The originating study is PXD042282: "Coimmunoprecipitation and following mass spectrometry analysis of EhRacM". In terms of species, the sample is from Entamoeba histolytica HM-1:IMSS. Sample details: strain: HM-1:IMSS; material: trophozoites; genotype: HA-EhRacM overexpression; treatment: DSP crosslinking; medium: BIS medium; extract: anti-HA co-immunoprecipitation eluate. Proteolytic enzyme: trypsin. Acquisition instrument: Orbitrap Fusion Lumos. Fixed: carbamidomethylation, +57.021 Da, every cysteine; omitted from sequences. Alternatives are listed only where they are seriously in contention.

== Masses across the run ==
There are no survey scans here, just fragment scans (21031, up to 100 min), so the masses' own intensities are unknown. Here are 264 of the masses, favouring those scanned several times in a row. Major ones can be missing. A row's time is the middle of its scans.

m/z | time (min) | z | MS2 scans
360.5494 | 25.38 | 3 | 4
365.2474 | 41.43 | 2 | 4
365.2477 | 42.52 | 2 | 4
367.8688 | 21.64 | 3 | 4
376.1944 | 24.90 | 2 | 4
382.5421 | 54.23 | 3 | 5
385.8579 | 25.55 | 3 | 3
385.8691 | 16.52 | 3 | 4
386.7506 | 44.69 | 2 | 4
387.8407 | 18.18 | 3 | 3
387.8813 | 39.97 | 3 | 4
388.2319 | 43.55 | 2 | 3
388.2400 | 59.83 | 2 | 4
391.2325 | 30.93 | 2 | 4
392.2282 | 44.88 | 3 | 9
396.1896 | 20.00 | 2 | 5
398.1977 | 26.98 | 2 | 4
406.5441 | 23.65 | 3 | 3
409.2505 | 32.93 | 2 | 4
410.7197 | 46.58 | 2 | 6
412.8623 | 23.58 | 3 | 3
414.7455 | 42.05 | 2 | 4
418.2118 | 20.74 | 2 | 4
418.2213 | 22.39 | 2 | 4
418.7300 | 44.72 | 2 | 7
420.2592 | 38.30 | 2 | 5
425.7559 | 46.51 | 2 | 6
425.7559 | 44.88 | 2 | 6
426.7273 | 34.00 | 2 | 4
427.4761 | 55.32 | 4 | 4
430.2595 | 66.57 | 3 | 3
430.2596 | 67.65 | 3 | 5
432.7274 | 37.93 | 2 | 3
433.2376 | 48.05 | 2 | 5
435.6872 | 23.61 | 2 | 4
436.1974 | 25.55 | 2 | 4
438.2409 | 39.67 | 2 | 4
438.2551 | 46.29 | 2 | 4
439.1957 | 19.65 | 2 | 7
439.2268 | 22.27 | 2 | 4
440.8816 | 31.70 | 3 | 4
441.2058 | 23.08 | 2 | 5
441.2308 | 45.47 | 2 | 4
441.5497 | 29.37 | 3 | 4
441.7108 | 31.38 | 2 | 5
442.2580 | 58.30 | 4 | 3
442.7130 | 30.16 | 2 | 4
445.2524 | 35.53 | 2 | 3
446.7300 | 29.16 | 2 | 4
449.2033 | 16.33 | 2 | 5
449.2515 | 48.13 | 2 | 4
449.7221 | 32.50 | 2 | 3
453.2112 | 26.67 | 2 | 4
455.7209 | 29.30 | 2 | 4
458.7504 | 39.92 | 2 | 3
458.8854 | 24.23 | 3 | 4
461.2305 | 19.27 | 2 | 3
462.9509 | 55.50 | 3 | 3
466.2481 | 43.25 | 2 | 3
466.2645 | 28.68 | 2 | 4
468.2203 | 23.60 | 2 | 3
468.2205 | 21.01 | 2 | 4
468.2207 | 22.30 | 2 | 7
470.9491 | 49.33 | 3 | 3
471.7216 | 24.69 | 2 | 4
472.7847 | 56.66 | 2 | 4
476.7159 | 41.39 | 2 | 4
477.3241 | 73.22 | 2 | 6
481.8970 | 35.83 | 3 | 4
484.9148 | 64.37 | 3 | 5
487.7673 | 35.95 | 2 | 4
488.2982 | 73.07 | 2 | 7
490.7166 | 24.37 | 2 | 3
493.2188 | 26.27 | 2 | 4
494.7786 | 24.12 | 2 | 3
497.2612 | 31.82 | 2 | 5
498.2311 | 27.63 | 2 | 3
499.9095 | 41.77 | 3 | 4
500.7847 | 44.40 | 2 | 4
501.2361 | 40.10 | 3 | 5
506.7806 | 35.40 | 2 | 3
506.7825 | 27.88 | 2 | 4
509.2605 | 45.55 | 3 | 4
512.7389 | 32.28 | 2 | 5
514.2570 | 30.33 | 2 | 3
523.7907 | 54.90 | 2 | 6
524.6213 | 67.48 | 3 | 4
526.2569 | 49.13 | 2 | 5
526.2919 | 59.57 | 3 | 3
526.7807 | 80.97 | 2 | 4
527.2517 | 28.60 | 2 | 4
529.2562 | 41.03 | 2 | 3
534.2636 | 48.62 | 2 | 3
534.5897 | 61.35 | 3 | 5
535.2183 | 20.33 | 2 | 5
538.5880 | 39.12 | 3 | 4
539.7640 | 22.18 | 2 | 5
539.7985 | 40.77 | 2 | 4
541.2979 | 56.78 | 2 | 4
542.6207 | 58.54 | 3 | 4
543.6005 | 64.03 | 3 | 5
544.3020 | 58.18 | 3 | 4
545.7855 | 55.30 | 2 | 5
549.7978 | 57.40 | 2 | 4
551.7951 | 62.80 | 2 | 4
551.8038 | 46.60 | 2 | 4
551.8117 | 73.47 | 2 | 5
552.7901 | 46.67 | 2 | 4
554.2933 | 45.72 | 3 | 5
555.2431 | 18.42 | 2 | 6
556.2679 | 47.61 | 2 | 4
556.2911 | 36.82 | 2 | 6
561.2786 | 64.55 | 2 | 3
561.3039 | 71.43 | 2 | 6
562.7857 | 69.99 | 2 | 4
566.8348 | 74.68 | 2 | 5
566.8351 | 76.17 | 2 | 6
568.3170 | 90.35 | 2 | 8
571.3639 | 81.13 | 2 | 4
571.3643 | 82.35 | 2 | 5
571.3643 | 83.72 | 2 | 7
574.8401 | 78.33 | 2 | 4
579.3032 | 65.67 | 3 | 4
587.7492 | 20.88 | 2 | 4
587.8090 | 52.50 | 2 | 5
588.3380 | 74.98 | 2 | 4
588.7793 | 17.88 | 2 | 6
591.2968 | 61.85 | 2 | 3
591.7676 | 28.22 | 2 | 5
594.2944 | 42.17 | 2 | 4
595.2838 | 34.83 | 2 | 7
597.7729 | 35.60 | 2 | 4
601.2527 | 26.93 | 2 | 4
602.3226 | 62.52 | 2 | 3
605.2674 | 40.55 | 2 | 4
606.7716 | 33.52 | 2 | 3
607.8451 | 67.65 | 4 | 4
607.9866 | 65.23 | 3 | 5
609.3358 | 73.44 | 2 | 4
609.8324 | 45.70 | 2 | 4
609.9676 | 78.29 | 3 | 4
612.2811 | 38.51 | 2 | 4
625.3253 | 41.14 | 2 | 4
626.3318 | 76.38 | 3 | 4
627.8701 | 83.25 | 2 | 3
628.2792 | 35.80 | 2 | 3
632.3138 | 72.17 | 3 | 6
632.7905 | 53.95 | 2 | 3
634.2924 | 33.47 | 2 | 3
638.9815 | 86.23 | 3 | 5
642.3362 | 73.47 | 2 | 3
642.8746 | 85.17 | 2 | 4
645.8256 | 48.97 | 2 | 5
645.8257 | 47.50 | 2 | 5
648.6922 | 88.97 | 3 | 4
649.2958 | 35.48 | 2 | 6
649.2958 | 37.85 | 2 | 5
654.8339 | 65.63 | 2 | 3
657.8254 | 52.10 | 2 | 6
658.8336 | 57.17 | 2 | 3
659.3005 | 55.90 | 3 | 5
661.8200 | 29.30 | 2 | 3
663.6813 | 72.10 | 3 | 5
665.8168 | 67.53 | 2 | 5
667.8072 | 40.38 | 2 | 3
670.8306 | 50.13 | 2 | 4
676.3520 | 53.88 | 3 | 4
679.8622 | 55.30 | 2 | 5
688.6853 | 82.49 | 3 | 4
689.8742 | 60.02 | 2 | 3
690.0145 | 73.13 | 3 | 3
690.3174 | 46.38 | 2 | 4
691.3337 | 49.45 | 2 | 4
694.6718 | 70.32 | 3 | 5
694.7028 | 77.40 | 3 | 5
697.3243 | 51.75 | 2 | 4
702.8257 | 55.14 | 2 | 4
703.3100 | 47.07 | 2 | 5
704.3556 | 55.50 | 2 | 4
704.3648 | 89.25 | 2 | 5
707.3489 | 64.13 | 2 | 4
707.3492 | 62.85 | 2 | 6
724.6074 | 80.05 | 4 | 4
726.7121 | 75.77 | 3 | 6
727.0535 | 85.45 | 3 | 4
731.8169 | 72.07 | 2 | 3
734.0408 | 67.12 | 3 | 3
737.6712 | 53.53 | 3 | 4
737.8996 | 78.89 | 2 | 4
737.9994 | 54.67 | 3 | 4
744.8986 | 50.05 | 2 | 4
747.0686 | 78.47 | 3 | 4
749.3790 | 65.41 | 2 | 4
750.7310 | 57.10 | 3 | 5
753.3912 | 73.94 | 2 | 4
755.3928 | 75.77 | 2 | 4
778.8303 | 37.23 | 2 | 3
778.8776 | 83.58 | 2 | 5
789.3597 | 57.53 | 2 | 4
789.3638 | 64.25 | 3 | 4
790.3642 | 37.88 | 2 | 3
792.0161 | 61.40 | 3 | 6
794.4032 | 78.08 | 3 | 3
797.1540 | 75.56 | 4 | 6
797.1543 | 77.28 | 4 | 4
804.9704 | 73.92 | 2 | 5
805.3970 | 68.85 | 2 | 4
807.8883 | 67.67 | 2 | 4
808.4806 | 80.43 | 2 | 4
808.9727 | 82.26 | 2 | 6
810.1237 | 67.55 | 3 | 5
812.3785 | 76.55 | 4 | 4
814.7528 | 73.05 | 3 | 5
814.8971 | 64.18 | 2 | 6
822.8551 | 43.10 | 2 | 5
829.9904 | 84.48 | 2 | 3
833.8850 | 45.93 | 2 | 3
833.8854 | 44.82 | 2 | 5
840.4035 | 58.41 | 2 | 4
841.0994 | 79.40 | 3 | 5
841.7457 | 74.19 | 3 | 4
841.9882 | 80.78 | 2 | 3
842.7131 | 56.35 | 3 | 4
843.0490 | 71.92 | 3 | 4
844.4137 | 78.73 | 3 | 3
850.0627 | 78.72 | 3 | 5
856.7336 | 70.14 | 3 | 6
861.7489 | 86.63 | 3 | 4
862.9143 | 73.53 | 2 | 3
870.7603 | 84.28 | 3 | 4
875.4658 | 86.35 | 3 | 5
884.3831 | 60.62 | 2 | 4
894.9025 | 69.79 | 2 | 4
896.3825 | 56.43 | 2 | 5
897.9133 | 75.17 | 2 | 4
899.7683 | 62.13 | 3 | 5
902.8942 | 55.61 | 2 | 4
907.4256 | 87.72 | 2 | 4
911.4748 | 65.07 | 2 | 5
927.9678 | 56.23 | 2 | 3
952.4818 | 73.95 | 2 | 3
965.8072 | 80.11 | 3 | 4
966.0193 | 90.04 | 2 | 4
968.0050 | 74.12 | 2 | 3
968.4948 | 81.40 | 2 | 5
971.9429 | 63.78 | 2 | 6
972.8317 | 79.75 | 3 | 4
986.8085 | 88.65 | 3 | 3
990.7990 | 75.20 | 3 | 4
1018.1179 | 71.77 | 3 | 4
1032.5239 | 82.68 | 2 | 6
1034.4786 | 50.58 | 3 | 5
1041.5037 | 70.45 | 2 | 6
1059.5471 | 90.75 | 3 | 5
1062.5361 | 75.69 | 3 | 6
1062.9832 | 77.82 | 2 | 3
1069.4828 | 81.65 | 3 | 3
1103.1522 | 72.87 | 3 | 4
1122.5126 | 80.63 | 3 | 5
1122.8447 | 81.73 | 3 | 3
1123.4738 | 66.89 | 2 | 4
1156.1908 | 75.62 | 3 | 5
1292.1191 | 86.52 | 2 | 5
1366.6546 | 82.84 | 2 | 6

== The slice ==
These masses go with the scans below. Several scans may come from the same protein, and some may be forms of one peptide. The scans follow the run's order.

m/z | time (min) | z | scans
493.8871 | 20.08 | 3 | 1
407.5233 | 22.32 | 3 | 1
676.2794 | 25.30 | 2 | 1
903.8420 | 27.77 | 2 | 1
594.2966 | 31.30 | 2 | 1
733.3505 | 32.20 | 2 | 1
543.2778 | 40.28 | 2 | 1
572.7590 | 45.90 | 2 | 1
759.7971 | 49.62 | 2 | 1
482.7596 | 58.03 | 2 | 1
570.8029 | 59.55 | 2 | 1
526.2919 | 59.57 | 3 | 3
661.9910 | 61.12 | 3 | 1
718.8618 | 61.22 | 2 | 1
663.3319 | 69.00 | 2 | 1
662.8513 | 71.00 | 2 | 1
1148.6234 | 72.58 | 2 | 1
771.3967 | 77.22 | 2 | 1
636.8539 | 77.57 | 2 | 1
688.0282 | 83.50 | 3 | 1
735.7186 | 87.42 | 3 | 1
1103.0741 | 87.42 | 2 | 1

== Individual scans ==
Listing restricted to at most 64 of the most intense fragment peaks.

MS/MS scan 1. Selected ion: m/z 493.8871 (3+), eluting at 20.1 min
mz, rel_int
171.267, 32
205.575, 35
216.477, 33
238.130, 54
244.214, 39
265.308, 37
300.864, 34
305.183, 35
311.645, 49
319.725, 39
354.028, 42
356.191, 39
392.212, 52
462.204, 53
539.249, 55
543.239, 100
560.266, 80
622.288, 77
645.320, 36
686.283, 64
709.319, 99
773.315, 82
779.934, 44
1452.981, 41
Candidate peptides: {"KTSENFSM[Oxidation]M[Oxidation]SGTK": "99%"}
Protein: Calcium-transporting ATPase (EHI_054830, C4M2K1)
Fragment assignments:
  305.183 y3
  392.212 y4
  462.204 b8-H2O++
  539.249 y5
  543.239 b5-NH3
  560.266 b5
  622.288 y6-CH4SO
  686.283 y6
  709.319 y7-CH4SO
  773.315 y7

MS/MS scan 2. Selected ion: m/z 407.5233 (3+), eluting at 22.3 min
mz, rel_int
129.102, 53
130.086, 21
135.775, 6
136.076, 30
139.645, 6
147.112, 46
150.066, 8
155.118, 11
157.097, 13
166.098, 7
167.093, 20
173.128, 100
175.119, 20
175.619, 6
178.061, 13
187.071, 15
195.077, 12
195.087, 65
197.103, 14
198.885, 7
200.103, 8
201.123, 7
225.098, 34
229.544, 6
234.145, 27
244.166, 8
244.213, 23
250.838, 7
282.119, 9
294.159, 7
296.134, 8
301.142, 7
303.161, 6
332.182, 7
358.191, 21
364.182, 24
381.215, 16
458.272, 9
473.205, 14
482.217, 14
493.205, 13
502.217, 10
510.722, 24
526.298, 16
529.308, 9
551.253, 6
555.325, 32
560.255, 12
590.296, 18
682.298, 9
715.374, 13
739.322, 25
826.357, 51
Candidate peptides: {"TVGHSGGEDFSK": "99%"}
Protein: Calcium-transporting ATPase (EHI_054830, C4M2K1)
Fragment assignments:
  129.102 y1-H2O
  130.086 y1-NH3
  147.112 y1
  157.097 internal-VG
  167.093 internal-GH-CO
  173.128 a2
  187.071 internal-GE
  195.087 internal-GH
  197.103 internal-HS-CO
  201.123 b2
  225.098 internal-HS
  234.145 y2
  282.119 internal-GHS
  364.182 y3-NH3
  381.215 y3
  473.205 y9-H2O++
  482.217 y9++
  510.722 y10++
  551.253 y11-H2O++
  560.255 y11++
  682.298 y6
  739.322 y7
  826.357 y8

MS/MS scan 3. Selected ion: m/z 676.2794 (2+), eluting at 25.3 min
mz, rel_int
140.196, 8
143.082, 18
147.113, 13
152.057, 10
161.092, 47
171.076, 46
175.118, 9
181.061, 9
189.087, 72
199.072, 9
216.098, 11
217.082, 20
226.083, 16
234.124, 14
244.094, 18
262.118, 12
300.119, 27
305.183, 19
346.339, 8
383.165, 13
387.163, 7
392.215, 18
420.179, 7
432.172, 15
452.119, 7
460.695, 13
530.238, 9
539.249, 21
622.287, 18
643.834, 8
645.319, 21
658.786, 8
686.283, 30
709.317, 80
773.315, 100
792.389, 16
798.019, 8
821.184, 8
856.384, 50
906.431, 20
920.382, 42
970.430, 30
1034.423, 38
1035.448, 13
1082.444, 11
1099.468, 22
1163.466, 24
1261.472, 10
Compared with scan 1, the neutral mass is about 128.10 Da lighter. Shared peaks include that scan's y3, y4, y5, y6 and y7. Moved by the same mass: that scan's b5 to 432.172 (b4 here).
Candidate peptides: {"TSENFSM[Oxidation]M[Oxidation]SGTK": "99%"}
Protein: Calcium-transporting ATPase (EHI_054830, C4M2K1)
Fragment assignments:
  147.113 y1
  161.092 a2
  171.076 b2-H2O
  189.087 b2
  199.072 internal-SE-H2O
  216.098 internal-EN-CO
  217.082 internal-SE
  226.083 internal-EN-H2O
  234.124 internal-NF-CO
  244.094 internal-EN
  262.118 internal-NF
  300.119 b3-H2O
  305.183 y3
  387.163 y7++
  392.215 y4
  432.172 b4
  460.695 y8++
  539.249 y5
  622.287 y6-CH4SO
  686.283 y6
  709.317 y7-CH4SO
  773.315 y7
  856.384 y8-CH4SO
  920.382 y8
  970.430 y9-CH4SO
  1034.423 y9
  1099.468 y10-CH4SO
  1163.466 y10

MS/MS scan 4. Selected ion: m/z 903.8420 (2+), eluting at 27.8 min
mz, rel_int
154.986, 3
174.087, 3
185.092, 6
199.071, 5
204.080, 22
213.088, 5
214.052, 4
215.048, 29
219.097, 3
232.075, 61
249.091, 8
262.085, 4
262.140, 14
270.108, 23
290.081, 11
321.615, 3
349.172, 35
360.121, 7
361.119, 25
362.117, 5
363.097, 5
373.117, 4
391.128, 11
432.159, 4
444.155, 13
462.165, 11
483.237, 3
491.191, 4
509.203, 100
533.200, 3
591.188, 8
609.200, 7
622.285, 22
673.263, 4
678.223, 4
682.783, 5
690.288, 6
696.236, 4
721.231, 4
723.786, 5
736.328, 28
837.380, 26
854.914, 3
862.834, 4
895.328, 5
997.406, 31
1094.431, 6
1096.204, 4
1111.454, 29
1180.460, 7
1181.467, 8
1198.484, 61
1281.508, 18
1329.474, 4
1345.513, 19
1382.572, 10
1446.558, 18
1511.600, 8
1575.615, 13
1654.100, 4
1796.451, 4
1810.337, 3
Candidate peptides: {"ACETM[Oxidation]SNCTNICSDK": "99%"}
Protein: Calcium-transporting ATPase (EHI_054830, C4M2K1)
Fragment assignments:
  204.080 a2
  232.075 b2
  249.091 internal-TM[Oxidation]
  262.085 internal-CT
  262.140 y2
  290.081 internal-CE
  349.172 y3
  361.119 b3
  363.097 internal-CSD
  373.117 internal-CET-H2O
  391.128 internal-CET
  444.155 b4-H2O
  462.165 b4
  491.191 y4-H2O
  509.203 y4
  591.188 b5-H2O
  609.200 b5
  622.285 y5
  673.263 y11++
  678.223 b6-H2O
  696.236 b6
  723.786 y12++
  736.328 y6
  837.380 y7
  895.328 p-NH3++
  997.406 y8
  1094.431 y9-NH3
  1111.454 y9
  1180.460 y10-H2O
  1181.467 y10-NH3
  1198.484 y10
  1345.513 y11
  1382.572 y12-CH4SO
  1446.558 y12
  1575.615 y13

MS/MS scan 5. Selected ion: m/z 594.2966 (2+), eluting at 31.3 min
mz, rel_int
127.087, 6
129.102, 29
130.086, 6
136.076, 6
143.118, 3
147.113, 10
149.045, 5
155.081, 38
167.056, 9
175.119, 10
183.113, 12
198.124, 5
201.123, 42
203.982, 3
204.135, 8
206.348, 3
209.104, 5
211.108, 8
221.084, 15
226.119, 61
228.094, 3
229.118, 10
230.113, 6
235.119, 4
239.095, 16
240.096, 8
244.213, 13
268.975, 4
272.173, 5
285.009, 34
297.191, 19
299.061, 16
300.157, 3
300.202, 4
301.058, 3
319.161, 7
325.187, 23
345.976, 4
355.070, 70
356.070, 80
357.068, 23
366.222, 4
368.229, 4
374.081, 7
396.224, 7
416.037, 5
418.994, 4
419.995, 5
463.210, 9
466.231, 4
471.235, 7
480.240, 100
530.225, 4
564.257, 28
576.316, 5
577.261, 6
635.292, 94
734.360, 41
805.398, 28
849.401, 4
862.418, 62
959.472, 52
Candidate peptides: {"EVPGAVATCQR": "99%"}
Protein: Calcium-transporting ATPase (EHI_054830, C4M2K1)
Fragment assignments:
  127.087 internal-PG-CO
  155.081 internal-PG
  175.119 y1
  201.123 a2
  211.108 b2-H2O
  226.119 internal-PGA
  229.118 b2
  325.187 internal-VPGA
  396.224 internal-PGAVA
  463.210 y3
  471.235 y9-H2O++
  480.240 y9++
  564.257 y4
  635.292 y5
  734.360 y6
  805.398 y7
  862.418 y8
  959.472 y9

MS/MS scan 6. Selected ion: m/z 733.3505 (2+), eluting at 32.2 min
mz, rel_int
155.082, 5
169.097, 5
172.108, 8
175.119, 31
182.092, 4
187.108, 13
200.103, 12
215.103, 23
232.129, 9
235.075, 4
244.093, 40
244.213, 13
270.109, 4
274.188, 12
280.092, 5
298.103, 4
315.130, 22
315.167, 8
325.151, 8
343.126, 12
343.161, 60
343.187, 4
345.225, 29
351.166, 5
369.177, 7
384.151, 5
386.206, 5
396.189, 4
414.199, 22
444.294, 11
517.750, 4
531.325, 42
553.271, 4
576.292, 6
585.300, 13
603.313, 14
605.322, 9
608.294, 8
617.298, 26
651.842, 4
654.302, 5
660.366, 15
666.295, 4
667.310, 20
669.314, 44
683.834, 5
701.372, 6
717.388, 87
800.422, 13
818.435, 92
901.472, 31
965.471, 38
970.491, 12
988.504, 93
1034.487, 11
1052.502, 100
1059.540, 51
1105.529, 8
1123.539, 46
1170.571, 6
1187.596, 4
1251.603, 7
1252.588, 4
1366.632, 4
Candidate peptides: {"VDQASM[Oxidation]TGESVAVR": "99%"}
Protein: Calcium-transporting ATPase (EHI_054830, C4M2K1)
Fragment assignments:
  172.108 internal-QA-CO
  175.119 y1
  187.108 a2
  200.103 internal-QA
  215.103 b2
  235.075 internal-SM[Oxidation]
  244.093 internal-DQ
  274.188 y2
  315.130 internal-DQA
  315.167 a3
  325.151 b3-H2O
  343.161 b3
  345.225 y3
  386.206 a4
  396.189 b4-H2O
  414.199 b4
  444.294 y4
  517.750 y10-H2O++
  531.325 y5
  553.271 y11-H2O++
  617.298 y12-H2O++
  660.366 y6
  717.388 y7
  800.422 y8-H2O
  818.435 y8
  901.472 y9-CH4SO
  965.471 y9
  988.504 y10-CH4SO
  1034.487 y10-H2O
  1052.502 y10
  1059.540 y11-CH4SO
  1105.529 y11-H2O
  1123.539 y11
  1187.596 y12-CH4SO
  1251.603 y12
  1366.632 y13

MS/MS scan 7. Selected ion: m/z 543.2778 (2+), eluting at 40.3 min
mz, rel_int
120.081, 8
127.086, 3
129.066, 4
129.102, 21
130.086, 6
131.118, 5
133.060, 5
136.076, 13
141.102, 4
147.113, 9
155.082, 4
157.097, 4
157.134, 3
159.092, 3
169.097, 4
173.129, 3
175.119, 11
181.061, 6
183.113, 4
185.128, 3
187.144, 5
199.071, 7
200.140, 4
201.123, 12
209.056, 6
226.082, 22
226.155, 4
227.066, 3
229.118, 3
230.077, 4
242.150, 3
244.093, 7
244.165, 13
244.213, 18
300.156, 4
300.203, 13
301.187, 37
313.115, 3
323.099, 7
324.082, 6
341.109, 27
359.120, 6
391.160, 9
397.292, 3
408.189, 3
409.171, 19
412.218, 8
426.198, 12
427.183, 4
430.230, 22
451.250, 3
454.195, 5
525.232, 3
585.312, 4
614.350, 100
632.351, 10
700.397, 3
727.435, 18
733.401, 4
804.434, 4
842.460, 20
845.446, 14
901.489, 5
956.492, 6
Candidate peptides: {"ENDIAIEGPK": "99%"}
Protein: Calcium-transporting ATPase (EHI_054830, C4M2K1)
Fragment assignments:
  127.086 internal-GP-CO
  129.102 y1-H2O
  130.086 y1-NH3
  147.113 y1
  155.082 internal-GP
  157.134 internal-IA-CO
  185.128 internal-IA
  201.123 internal-DI-CO
  226.082 b2-H2O
  226.155 y2-H2O
  227.066 b2-NH3
  229.118 internal-DI
  230.077 internal-ND
  244.093 b2
  244.165 y2
  300.156 internal-DIA
  301.187 y3
  341.109 b3-H2O
  359.120 b3
  412.218 y4-H2O
  430.230 y4
  454.195 b4-H2O
  525.232 b5-H2O
  614.350 y6
  727.435 y7
  842.460 y8

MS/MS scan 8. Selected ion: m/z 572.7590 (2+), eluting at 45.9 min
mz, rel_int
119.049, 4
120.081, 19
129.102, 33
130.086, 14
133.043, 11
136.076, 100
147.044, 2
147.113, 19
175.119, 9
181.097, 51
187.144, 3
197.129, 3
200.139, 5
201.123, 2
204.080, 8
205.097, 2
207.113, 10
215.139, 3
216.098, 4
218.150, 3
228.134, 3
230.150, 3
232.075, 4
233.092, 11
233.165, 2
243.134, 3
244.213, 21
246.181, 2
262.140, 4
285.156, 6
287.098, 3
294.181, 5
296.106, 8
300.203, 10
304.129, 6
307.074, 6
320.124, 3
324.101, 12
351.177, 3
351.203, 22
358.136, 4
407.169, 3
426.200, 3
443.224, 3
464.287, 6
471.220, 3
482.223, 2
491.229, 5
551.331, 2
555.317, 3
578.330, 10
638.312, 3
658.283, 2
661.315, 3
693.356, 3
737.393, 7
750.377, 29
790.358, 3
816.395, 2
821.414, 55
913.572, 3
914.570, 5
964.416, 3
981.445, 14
Candidate peptides: {"YCAGDNIGFK": "99%"}
Protein: Calcium-transporting ATPase (EHI_054830, C4M2K1)
Fragment assignments:
  120.081 Imm-F
  129.102 y1-H2O
  130.086 y1-NH3
  133.043 Imm-C(cam)
  136.076 Imm-Y
  147.113 y1
  200.139 internal-NI-CO
  204.080 internal-CA-CO
  205.097 internal-GF
  228.134 internal-NI
  232.075 internal-CA
  285.156 internal-NIG
  287.098 internal-GDN
  294.181 y2
  296.106 a2
  324.101 b2
  351.203 y3
  358.136 internal-AGDN
  464.287 y4
  482.223 y9-H2O++
  491.229 y9++
  578.330 y5
  693.356 y6
  750.377 y7
  821.414 y8
  964.416 y9-NH3
  981.445 y9

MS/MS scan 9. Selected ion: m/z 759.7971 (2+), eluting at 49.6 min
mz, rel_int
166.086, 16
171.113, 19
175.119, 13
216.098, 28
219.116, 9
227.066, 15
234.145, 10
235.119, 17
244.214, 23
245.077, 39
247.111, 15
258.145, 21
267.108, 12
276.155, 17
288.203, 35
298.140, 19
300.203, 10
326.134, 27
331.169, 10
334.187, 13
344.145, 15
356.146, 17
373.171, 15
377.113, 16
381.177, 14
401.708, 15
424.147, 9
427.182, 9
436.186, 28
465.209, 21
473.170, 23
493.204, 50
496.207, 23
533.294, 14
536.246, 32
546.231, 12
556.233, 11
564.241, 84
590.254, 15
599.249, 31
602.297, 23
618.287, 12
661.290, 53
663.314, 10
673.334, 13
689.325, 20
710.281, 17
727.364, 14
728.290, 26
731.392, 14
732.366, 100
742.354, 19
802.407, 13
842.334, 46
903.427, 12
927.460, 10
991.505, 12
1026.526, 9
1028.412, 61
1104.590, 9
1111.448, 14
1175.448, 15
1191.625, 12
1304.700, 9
Candidate peptides: {"EDVM[Oxidation]WNEYCEK": "99%"}
Protein: Calcium-transporting ATPase (EHI_054830, C4M2K1)
Fragment assignments:
  227.066 b2-H2O
  245.077 b2
  258.145 y2-H2O
  276.155 y2
  326.134 b3-H2O
  344.145 b3
  427.182 b4-CH4SO
  436.186 y3
  473.170 b4-H2O
  599.249 y4
  710.281 y5-H2O
  728.290 y5
  842.334 y6
  1028.412 y7
  1111.448 y8-CH4SO
  1175.448 y8

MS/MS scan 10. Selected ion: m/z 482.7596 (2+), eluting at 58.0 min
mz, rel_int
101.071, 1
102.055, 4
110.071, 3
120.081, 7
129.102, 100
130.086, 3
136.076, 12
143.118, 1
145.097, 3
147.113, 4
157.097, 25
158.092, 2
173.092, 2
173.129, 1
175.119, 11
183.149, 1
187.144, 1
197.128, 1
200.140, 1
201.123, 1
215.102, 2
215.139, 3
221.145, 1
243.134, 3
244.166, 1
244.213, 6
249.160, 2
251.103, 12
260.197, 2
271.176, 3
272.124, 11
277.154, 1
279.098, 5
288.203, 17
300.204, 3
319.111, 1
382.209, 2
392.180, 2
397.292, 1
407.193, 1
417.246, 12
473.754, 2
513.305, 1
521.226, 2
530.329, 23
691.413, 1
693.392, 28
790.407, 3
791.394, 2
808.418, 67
Candidate peptides: {"GVDYLEIR": "99%"}
Protein: Calcium-transporting ATPase (EHI_054830, C4M2K1)
Fragment assignments:
  102.055 Imm-E
  129.102 a2
  136.076 Imm-Y
  157.097 b2
  158.092 y1-NH3
  175.119 y1
  215.102 internal-VD
  215.139 internal-LE-CO
  243.134 internal-LE
  249.160 internal-YL-CO
  251.103 internal-DY-CO
  271.176 y2-NH3
  272.124 b3
  277.154 internal-YL
  279.098 internal-DY
  288.203 y2
  392.180 internal-DYL
  417.246 y3
  473.754 p-H2O++
  513.305 y4-NH3
  521.226 internal-DYLE
  530.329 y4
  693.392 y5
  791.394 y6-NH3
  808.418 y6

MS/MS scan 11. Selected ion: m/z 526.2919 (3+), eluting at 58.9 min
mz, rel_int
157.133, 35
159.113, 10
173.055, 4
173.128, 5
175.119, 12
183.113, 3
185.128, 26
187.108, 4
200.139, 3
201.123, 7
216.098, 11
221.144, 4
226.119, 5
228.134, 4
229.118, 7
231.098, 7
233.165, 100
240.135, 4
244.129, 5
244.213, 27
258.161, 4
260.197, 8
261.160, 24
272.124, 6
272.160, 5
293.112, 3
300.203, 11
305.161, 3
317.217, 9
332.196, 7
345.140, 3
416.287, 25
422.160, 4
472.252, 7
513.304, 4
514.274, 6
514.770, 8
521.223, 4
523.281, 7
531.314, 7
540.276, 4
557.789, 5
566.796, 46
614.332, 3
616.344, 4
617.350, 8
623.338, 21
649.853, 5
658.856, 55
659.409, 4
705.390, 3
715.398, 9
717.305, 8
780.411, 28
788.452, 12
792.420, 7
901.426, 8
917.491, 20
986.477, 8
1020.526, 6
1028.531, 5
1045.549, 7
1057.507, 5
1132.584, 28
Candidate peptides: {"FLALSQEEKDVGIK": "99%"}
Protein: Calcium-transporting ATPase (EHI_054830, C4M2K1)
Fragment assignments:
  157.133 internal-LA-CO
  159.113 y3++
  173.128 internal-LS-CO
  183.113 internal-LS-H2O
  185.128 internal-LA
  201.123 internal-LS
  216.098 internal-SQ
  233.165 a2
  244.129 internal-KD
  260.197 y2
  261.160 b2
  272.124 internal-DVG
  272.160 internal-ALS
  317.217 y3
  332.196 b3
  345.140 internal-SQE
  416.287 y4
  513.304 y5-H2O
  514.274 y9-H2O++
  514.770 b9-H2O++
  523.281 y9++
  531.314 y5
  557.789 y10-H2O++
  566.796 y10++
  614.332 y11-H2O++
  623.338 y11++
  649.853 y12-H2O++
  658.856 y12++
  659.409 y6
  715.398 y13++
  788.452 y7
  901.426 b8-NH3
  917.491 y8
  1028.531 b9-H2O
  1045.549 y9
  1132.584 y10

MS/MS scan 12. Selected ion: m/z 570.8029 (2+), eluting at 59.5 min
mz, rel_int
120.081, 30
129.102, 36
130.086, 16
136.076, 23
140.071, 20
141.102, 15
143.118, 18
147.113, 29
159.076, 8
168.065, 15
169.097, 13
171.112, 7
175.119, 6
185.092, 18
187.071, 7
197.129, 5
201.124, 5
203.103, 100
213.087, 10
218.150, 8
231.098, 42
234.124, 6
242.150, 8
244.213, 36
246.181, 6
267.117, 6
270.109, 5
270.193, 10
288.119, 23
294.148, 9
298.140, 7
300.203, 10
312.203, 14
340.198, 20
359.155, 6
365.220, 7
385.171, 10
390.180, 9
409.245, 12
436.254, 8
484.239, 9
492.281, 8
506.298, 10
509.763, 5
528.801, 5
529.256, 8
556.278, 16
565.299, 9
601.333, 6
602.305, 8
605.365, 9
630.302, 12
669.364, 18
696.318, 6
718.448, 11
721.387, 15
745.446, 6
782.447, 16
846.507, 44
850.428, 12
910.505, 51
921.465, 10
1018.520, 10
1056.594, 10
Candidate peptides: {"TEGALLM[Oxidation]YVK": "99%"}
Protein: Calcium-transporting ATPase (EHI_054830, C4M2K1)
Fragment assignments:
  129.102 y1-H2O
  130.086 y1-NH3
  136.076 Imm-Y
  147.113 y1
  203.103 a2
  213.087 b2-H2O
  231.098 b2
  242.150 internal-GAL
  246.181 y2
  270.109 b3-H2O
  288.119 b3
  359.155 b4
  409.245 y3
  492.281 y4-CH4SO
  556.278 y4
  605.365 y5-CH4SO
  669.364 y5
  718.448 y6-CH4SO
  782.447 y6
  846.507 y8-CH4SO
  910.505 y8

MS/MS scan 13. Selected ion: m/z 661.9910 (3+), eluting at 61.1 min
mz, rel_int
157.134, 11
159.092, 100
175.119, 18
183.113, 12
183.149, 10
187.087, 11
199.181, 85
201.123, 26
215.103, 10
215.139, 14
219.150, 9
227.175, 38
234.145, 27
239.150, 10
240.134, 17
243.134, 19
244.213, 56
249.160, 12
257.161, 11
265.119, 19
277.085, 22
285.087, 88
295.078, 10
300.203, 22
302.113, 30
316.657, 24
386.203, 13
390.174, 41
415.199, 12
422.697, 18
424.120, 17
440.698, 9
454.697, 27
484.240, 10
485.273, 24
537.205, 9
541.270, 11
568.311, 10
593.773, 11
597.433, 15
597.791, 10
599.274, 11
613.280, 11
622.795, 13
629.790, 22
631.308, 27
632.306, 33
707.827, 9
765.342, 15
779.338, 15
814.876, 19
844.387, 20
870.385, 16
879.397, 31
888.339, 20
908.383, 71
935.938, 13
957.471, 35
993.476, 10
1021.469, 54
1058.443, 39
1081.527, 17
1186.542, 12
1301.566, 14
Candidate peptides: {"ILEVDLDKGICDESYSK": "99%"}
Protein: Calcium-transporting ATPase (EHI_054830, C4M2K1)
Fragment assignments:
  199.181 a2
  227.175 b2
  234.145 y2
  484.240 y4
  593.773 y10++
  613.280 y5
  707.827 y12++
  765.342 y13++
  814.876 y14++
  870.385 y15-H2O++
  879.397 y15++
  888.339 y7
  935.938 y16++
  1058.443 y9
  1186.542 y10
  1301.566 y11

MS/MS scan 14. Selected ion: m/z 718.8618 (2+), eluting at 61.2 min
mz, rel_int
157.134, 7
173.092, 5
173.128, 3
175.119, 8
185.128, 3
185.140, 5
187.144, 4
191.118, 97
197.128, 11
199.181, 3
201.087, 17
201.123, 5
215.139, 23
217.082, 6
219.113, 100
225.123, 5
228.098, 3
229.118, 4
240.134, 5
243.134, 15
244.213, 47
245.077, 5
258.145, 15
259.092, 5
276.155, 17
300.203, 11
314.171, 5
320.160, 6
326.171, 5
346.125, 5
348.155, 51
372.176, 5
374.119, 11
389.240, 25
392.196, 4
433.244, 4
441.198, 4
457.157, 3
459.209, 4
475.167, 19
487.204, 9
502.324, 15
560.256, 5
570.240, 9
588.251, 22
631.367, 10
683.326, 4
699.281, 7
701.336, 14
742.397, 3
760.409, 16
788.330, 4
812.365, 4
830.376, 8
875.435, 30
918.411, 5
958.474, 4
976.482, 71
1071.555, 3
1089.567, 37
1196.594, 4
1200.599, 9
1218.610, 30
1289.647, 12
Candidate peptides: {"FAELTDEEIIEK": "99%"}
Protein: Calcium-transporting ATPase (EHI_054830, C4M2K1)
Fragment assignments:
  173.092 internal-AE-CO
  187.144 internal-LT-CO
  191.118 a2
  197.128 internal-LT-H2O
  201.087 internal-AE
  215.139 internal-LT
  217.082 internal-TD
  219.113 b2
  225.123 internal-EL-H2O
  243.134 internal-EL
  245.077 internal-DE
  258.145 y2-H2O
  259.092 internal-EE
  276.155 y2
  314.171 internal-AEL
  320.160 a3
  346.125 internal-TDE
  348.155 b3
  372.176 internal-EEI
  374.119 internal-DEE
  389.240 y3
  459.209 internal-ELTD
  475.167 internal-TDEE
  487.204 internal-DEEI
  502.324 y4
  631.367 y5
  742.397 y6-H2O
  760.409 y6
  875.435 y7
  958.474 y8-H2O
  976.482 y8
  1071.555 y9-H2O
  1089.567 y9
  1200.599 y10-H2O
  1218.610 y10
  1289.647 y11

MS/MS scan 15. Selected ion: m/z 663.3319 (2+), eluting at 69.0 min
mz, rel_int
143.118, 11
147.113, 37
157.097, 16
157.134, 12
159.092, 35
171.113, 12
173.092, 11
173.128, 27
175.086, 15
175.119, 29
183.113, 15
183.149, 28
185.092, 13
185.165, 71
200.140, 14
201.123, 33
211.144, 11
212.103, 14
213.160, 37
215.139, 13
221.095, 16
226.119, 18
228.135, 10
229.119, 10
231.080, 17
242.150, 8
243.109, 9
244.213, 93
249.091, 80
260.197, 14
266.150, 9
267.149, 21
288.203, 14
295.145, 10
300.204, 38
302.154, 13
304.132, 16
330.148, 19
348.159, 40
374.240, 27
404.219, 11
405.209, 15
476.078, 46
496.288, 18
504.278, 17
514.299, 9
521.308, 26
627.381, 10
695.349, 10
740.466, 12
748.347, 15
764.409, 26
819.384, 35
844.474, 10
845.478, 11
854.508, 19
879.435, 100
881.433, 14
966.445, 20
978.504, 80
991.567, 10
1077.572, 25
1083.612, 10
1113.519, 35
Candidate peptides: {"M[Oxidation]TVVN[Deamidated]GWFGGIK": "99%"}
Protein: Calcium-transporting ATPase (EHI_054830, C4M2K1)
Fragment assignments:
  147.113 y1
  159.092 Imm-W
  185.092 b2-CH4SO
  221.095 a2
  228.135 internal-GGI
  231.080 b2-H2O
  249.091 b2
  260.197 y2
  330.148 b3-H2O
  348.159 b3
  374.240 y4
  504.278 y5-NH3
  521.308 y5
  764.409 y7
  879.435 y8
  978.504 y9
  1077.572 y10

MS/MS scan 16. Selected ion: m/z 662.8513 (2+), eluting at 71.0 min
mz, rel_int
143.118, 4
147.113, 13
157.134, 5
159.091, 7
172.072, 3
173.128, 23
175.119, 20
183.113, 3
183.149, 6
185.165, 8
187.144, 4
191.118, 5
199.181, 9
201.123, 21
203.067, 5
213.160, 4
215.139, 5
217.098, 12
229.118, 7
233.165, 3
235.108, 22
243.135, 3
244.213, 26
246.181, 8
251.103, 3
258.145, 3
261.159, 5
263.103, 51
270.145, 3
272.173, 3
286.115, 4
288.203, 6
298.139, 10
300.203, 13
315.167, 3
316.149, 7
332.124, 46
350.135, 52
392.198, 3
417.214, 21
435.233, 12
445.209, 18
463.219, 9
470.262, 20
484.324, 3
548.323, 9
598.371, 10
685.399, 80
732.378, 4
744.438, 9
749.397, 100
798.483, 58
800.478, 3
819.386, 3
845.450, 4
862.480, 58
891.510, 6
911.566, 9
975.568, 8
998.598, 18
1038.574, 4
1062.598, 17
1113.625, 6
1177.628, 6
Candidate peptides: {"FDSLISNIM[Oxidation]IR": "99%"}
Protein: Calcium-transporting ATPase (EHI_054830, C4M2K1)
Fragment assignments:
  173.128 internal-SL-CO
  175.119 y1
  183.113 internal-SL-H2O
  201.123 internal-SL
  203.067 internal-DS
  235.108 a2
  263.103 b2
  288.203 y2
  298.139 internal-DSL-H2O
  315.167 internal-ISN
  316.149 internal-DSL
  332.124 b3-H2O
  350.135 b3
  445.209 b4-H2O
  463.219 b4
  484.324 y4-CH4SO
  548.323 y4
  598.371 y5-CH4SO
  685.399 y6-CH4SO
  732.378 y6-NH3
  749.397 y6
  798.483 y7-CH4SO
  845.450 y7-NH3
  862.480 y7
  911.566 y8-CH4SO
  975.568 y8
  998.598 y9-CH4SO
  1062.598 y9
  1113.625 y10-CH4SO
  1177.628 y10

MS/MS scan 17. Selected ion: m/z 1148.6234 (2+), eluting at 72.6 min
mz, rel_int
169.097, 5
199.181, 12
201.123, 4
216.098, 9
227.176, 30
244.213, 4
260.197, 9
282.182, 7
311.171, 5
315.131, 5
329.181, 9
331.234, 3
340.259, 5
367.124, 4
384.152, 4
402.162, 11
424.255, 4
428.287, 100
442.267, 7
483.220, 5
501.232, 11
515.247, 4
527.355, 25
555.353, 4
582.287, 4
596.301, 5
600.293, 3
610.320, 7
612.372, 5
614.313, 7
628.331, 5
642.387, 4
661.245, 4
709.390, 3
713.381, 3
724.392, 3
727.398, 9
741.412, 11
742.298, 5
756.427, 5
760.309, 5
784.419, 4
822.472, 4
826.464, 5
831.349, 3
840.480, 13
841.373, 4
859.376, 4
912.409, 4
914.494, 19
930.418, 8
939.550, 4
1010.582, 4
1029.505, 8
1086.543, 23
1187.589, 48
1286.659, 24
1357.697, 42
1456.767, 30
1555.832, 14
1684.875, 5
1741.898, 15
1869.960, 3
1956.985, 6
Candidate peptides: {"LLISQGEVVAVTGDGTNDVPALK": "99%"}
Protein: Calcium-transporting ATPase (EHI_054830, C4M2K1)
Fragment assignments:
  169.097 internal-PA
  199.181 a2
  201.123 internal-IS
  216.098 internal-SQ
  227.176 b2
  260.197 y2
  282.182 internal-PAL
  311.171 internal-ISQ-H2O
  315.131 internal-QGE
  329.181 internal-ISQ
  331.234 y3
  340.259 b3
  402.162 internal-SQGE
  428.287 y4
  442.267 internal-LISQ
  527.355 y5
  555.353 b5
  612.372 b6
  642.387 y6
  724.392 b7-NH3
  741.412 b7
  756.427 y7
  822.472 b8-H2O
  840.480 b8
  914.494 y9
  939.550 b9
  1010.582 b10
  1086.543 y11
  1187.589 y12
  1286.659 y13
  1357.697 y14
  1456.767 y15
  1555.832 y16
  1684.875 y17
  1741.898 y18
  1869.960 y19
  1956.985 y20

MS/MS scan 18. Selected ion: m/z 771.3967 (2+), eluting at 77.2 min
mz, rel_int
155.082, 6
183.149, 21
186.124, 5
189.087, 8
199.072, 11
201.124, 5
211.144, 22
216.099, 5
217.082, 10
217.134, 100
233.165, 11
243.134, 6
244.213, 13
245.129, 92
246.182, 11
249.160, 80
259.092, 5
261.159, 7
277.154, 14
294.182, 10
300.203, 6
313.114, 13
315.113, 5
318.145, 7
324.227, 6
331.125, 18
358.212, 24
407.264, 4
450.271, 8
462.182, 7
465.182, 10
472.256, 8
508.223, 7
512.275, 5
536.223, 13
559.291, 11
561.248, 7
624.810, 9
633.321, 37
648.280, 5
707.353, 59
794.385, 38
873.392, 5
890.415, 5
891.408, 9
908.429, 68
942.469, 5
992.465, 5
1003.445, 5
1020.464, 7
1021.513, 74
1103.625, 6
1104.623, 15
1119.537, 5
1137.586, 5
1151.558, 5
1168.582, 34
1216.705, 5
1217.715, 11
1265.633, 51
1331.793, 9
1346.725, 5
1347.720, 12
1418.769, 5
Candidate peptides: {"YIPFLNSPCGFVK": "99%"}
Protein: Calcium-transporting ATPase (EHI_054830, C4M2K1)
Fragment assignments:
  183.149 internal-IP-CO
  211.144 internal-IP
  217.134 internal-PF-CO
  233.165 internal-FL-CO
  245.129 internal-PF
  246.182 y2
  249.160 a2
  261.159 internal-FL
  277.154 b2
  315.113 internal-PCG
  358.212 internal-IPF
  450.271 y4
  462.182 internal-PCGF
  472.256 internal-PFLN
  559.291 internal-PFLNS
  561.248 internal-PCGFV
  624.810 y11-NH3++
  633.321 y11++
  707.353 y6
  794.385 y7
  890.415 y8-H2O
  891.408 y8-NH3
  908.429 y8
  1021.513 y9
  1151.558 y10-NH3
  1168.582 y10
  1265.633 y11

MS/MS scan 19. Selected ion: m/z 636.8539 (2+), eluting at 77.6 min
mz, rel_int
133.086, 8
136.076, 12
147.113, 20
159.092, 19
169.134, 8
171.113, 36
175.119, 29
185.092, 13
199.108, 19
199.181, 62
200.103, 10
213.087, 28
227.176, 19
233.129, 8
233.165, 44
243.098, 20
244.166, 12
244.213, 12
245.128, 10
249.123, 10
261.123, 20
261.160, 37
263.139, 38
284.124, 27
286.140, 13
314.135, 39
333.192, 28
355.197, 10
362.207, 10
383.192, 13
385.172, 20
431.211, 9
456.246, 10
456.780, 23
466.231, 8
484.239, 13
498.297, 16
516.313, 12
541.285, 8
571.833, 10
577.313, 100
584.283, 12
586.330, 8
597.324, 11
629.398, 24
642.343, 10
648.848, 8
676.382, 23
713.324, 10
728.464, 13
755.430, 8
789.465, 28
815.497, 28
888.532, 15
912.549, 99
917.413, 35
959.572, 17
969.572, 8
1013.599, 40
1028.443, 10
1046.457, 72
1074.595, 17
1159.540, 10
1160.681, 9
Candidate peptides: {"TPDAVIVPFWK": "99%"}
Protein: Calcium-transporting ATPase (EHI_054830, C4M2K1)
Fragment assignments:
  147.113 y1
  159.092 Imm-W
  171.113 a2
  199.108 b2
  284.124 internal-PDA
  286.140 a3
  314.135 b3
  333.192 y2
  383.192 internal-PDAV
  385.172 b4
  431.211 internal-PFW
  456.246 a5
  466.231 b5-H2O
  484.239 b5
  577.313 y4
  586.330 y10++
  597.324 b6
  676.382 y5
  789.465 y6
  888.532 y7
  959.572 y8
  1074.595 y9
Further peaks fit a co-eluting peptide: IFTPSVLEVIR [z=2] - y1 175.119, b2 261.160, b3 362.207, y4 516.313, y5 629.398, y6 728.464, y7 815.497, y8 912.549, y9 1013.599

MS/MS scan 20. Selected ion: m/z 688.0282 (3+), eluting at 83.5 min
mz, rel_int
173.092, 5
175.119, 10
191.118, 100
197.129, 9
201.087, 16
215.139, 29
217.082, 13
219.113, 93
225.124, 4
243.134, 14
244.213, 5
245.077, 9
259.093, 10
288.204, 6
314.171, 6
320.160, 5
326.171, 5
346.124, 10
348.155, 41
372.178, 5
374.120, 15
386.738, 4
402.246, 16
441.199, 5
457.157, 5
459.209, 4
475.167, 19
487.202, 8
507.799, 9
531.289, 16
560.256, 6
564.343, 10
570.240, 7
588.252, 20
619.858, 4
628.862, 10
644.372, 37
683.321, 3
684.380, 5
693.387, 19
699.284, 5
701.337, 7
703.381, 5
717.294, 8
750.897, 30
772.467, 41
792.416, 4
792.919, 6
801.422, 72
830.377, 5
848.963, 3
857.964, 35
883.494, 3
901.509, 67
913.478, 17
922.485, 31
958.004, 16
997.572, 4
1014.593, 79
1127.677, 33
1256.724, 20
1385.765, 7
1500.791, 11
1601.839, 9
Relative to scan 14, this peptide measures about 625.35 Da heavier. Recurring here: scan 14's b2 and b3. Shifted by that mass: scan 14's y2 to 901.509 (y7 here), y3 to 1014.593 (y8 here), y4 to 1127.677 (y9 here), y5 to 1256.724 (y10 here), y6 to 1385.765 (y11 here).
Candidate peptides: {"FAELTDEEIIEKLENLR": "99%"}
Protein: Calcium-transporting ATPase (EHI_054830, C4M2K1)
Fragment assignments:
  173.092 internal-AE-CO
  175.119 y1
  191.118 a2
  197.129 internal-LT-H2O
  201.087 internal-AE
  215.139 internal-LT
  217.082 internal-TD
  219.113 b2
  225.124 internal-EL-H2O
  243.134 internal-EL
  245.077 internal-DE
  259.093 internal-EE
  288.204 y2
  314.171 internal-AEL
  320.160 a3
  346.124 internal-TDE
  348.155 b3
  372.178 internal-EEI
  374.120 internal-DEE
  386.738 y6++
  402.246 y3
  459.209 internal-ELTD
  475.167 internal-TDEE
  487.202 internal-DEEI
  507.799 y8++
  531.289 y4
  564.343 y9++
  619.858 y10-H2O++
  628.862 y10++
  644.372 y5
  684.380 y11-H2O++
  693.387 y11++
  701.337 b12-NH3++
  750.897 y12++
  772.467 y6
  792.416 y13-H2O++
  792.919 y13-H2O++ isotope
  801.422 y13++
  848.963 y14-H2O++
  857.964 y14++
  883.494 y7-H2O
  901.509 y7
  913.478 y15-H2O++
  922.485 y15++
  958.004 y16++
  997.572 y8-NH3
  1014.593 y8
  1127.677 y9
  1256.724 y10
  1385.765 y11
  1500.791 y12
  1601.839 y13

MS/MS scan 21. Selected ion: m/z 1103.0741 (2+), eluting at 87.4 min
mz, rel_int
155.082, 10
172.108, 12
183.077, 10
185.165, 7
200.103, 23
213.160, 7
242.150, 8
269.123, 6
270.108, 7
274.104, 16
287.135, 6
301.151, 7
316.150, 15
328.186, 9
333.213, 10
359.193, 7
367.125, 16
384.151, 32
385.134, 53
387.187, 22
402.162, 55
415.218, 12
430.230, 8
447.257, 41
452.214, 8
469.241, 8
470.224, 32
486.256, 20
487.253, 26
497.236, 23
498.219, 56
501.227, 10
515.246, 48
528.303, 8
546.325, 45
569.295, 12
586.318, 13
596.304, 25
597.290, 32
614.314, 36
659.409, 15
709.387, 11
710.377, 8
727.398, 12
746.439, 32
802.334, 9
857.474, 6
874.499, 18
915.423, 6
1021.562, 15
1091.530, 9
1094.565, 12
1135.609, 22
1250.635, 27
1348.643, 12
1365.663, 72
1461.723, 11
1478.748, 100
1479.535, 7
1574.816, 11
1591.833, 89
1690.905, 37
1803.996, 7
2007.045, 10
Candidate peptides: {"QASDIVILDDNFQSIVNSVK": "99%"}
Protein: Calcium-transporting ATPase (EHI_054830, C4M2K1)
Fragment assignments:
  172.108 a2
  183.077 b2-NH3
  185.165 internal-IV-CO
  200.103 b2
  213.160 internal-IV
  269.123 b3-H2O
  270.108 b3-NH3
  274.104 internal-ASD
  287.135 b3
  301.151 internal-VNS
  316.150 internal-SDI
  328.186 internal-DIV
  333.213 y3
  384.151 b4-H2O
  385.134 b4-NH3
  387.187 internal-ASDI
  402.162 b4
  415.218 internal-SDIV
  430.230 y4-NH3
  447.257 y4
  487.253 a5
  497.236 b5-H2O
  498.219 b5-NH3
  515.246 b5
  546.325 y5
  586.318 a6
  596.304 b6-H2O
  597.290 b6-NH3
  614.314 b6
  659.409 y6
  709.387 b7-H2O
  710.377 b7-NH3
  727.398 b7
  746.439 y7
  857.474 y8-NH3
  874.499 y8
  1021.562 y9
  1094.565 p-NH3++
  1135.609 y10
  1250.635 y11
  1348.643 y12-NH3
  1365.663 y12
  1461.723 y13-NH3
  1478.748 y13
  1574.816 y14-NH3
  1591.833 y14
  1690.905 y15
  1803.996 y16

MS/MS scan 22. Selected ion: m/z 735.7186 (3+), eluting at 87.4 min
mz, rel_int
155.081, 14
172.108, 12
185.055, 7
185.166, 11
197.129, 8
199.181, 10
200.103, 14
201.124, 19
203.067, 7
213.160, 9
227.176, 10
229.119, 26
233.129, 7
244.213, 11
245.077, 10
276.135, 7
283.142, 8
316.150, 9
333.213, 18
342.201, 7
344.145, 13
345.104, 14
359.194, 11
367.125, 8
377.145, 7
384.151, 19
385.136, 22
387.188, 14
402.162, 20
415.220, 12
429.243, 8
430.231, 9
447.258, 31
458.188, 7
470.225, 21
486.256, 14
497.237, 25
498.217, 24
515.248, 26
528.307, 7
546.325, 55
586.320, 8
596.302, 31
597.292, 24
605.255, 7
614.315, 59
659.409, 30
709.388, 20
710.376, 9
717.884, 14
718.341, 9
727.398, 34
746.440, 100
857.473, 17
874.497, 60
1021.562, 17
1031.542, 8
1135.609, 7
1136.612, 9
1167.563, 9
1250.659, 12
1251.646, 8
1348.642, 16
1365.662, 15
The same neutral mass as scan 21, at another charge and at about the same time. The peaks in common include scan 21's y4, y5, y6, y7, y8, y9, y10 and y12.
Candidate peptides: {"QASDIVILDDNFQSIVNSVK": "99%"}
Protein: Calcium-transporting ATPase (EHI_054830, C4M2K1)
Fragment assignments:
  172.108 a2
  185.055 internal-SD-H2O
  185.166 internal-IV-CO
  199.181 internal-IL-CO
  200.103 b2
  201.124 internal-SI
  203.067 internal-SD
  213.160 internal-IV
  227.176 internal-IL
  229.119 internal-DI
  276.135 internal-FQ
  316.150 internal-SDI
  333.213 y3
  342.201 internal-ILD
  344.145 internal-LDD
  345.104 internal-DDN
  377.145 internal-DNF
  384.151 b4-H2O
  385.136 b4-NH3
  387.188 internal-ASDI
  402.162 b4
  415.220 internal-SDIV
  429.243 y4-H2O
  430.231 y4-NH3
  447.258 y4
  458.188 internal-LDDN
  497.237 b5-H2O
  498.217 b5-NH3
  515.248 b5
  546.325 y5
  586.320 a6
  596.302 b6-H2O
  597.292 b6-NH3
  614.315 b6
  659.409 y6
  709.388 b7-H2O
  710.376 b7-NH3
  727.398 b7
  746.440 y7
  857.473 y8-NH3
  874.497 y8
  1021.562 y9
  1135.609 y10
  1136.612 y10 isotope
  1348.642 y12-NH3
  1365.662 y12

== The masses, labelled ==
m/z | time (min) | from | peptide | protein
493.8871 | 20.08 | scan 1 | KTSENFSM[Oxidation]M[Oxidation]SGTK | Calcium-transporting ATPase (C4M2K1)
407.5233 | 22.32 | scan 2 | TVGHSGGEDFSK | Calcium-transporting ATPase (C4M2K1)
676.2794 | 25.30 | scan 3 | TSENFSM[Oxidation]M[Oxidation]SGTK | Calcium-transporting ATPase (C4M2K1)
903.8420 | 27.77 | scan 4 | ACETM[Oxidation]SNCTNICSDK | Calcium-transporting ATPase (C4M2K1)
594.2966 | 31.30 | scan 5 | EVPGAVATCQR | Calcium-transporting ATPase (C4M2K1)
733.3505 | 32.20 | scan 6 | VDQASM[Oxidation]TGESVAVR | Calcium-transporting ATPase (C4M2K1)
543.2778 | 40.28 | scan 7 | ENDIAIEGPK | Calcium-transporting ATPase (C4M2K1)
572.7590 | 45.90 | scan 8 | YCAGDNIGFK | Calcium-transporting ATPase (C4M2K1)
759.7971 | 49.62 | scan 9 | EDVM[Oxidation]WNEYCEK | Calcium-transporting ATPase (C4M2K1)
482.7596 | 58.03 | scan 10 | GVDYLEIR | Calcium-transporting ATPase (C4M2K1)
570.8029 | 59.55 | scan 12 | TEGALLM[Oxidation]YVK | Calcium-transporting ATPase (C4M2K1)
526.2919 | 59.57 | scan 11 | FLALSQEEKDVGIK | Calcium-transporting ATPase (C4M2K1)
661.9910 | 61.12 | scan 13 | ILEVDLDKGICDESYSK | Calcium-transporting ATPase (C4M2K1)
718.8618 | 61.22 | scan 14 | FAELTDEEIIEK | Calcium-transporting ATPase (C4M2K1)
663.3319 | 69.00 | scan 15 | M[Oxidation]TVVN[Deamidated]GWFGGIK | Calcium-transporting ATPase (C4M2K1)
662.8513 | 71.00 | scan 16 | FDSLISNIM[Oxidation]IR | Calcium-transporting ATPase (C4M2K1)
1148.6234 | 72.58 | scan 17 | LLISQGEVVAVTGDGTNDVPALK | Calcium-transporting ATPase (C4M2K1)
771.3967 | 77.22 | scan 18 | YIPFLNSPCGFVK | Calcium-transporting ATPase (C4M2K1)
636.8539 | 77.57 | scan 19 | TPDAVIVPFWK | Calcium-transporting ATPase (C4M2K1)
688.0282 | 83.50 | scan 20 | FAELTDEEIIEKLENLR | Calcium-transporting ATPase (C4M2K1)
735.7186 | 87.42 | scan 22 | QASDIVILDDNFQSIVNSVK | Calcium-transporting ATPase (C4M2K1)
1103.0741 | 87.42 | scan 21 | QASDIVILDDNFQSIVNSVK | Calcium-transporting ATPase (C4M2K1)

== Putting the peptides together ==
- Scans 1, 2, 3, 4, 5, 6, 7, 8, 9, 10, 11, 12, 13, 14, 15, 16, 17, 18, 19, 20, 21 and 22: 21 peptides of Calcium-transporting ATPase (EHI_054830, C4M2K1). These scans cover residues 56-72, 82-92, 170-183, 226-252, 349-359, 416-430, 439-450, 496-505, 508-515, 640-650, 679-705, 721-743, 761-780, 857-867 and 889-923 of its 1087 residues.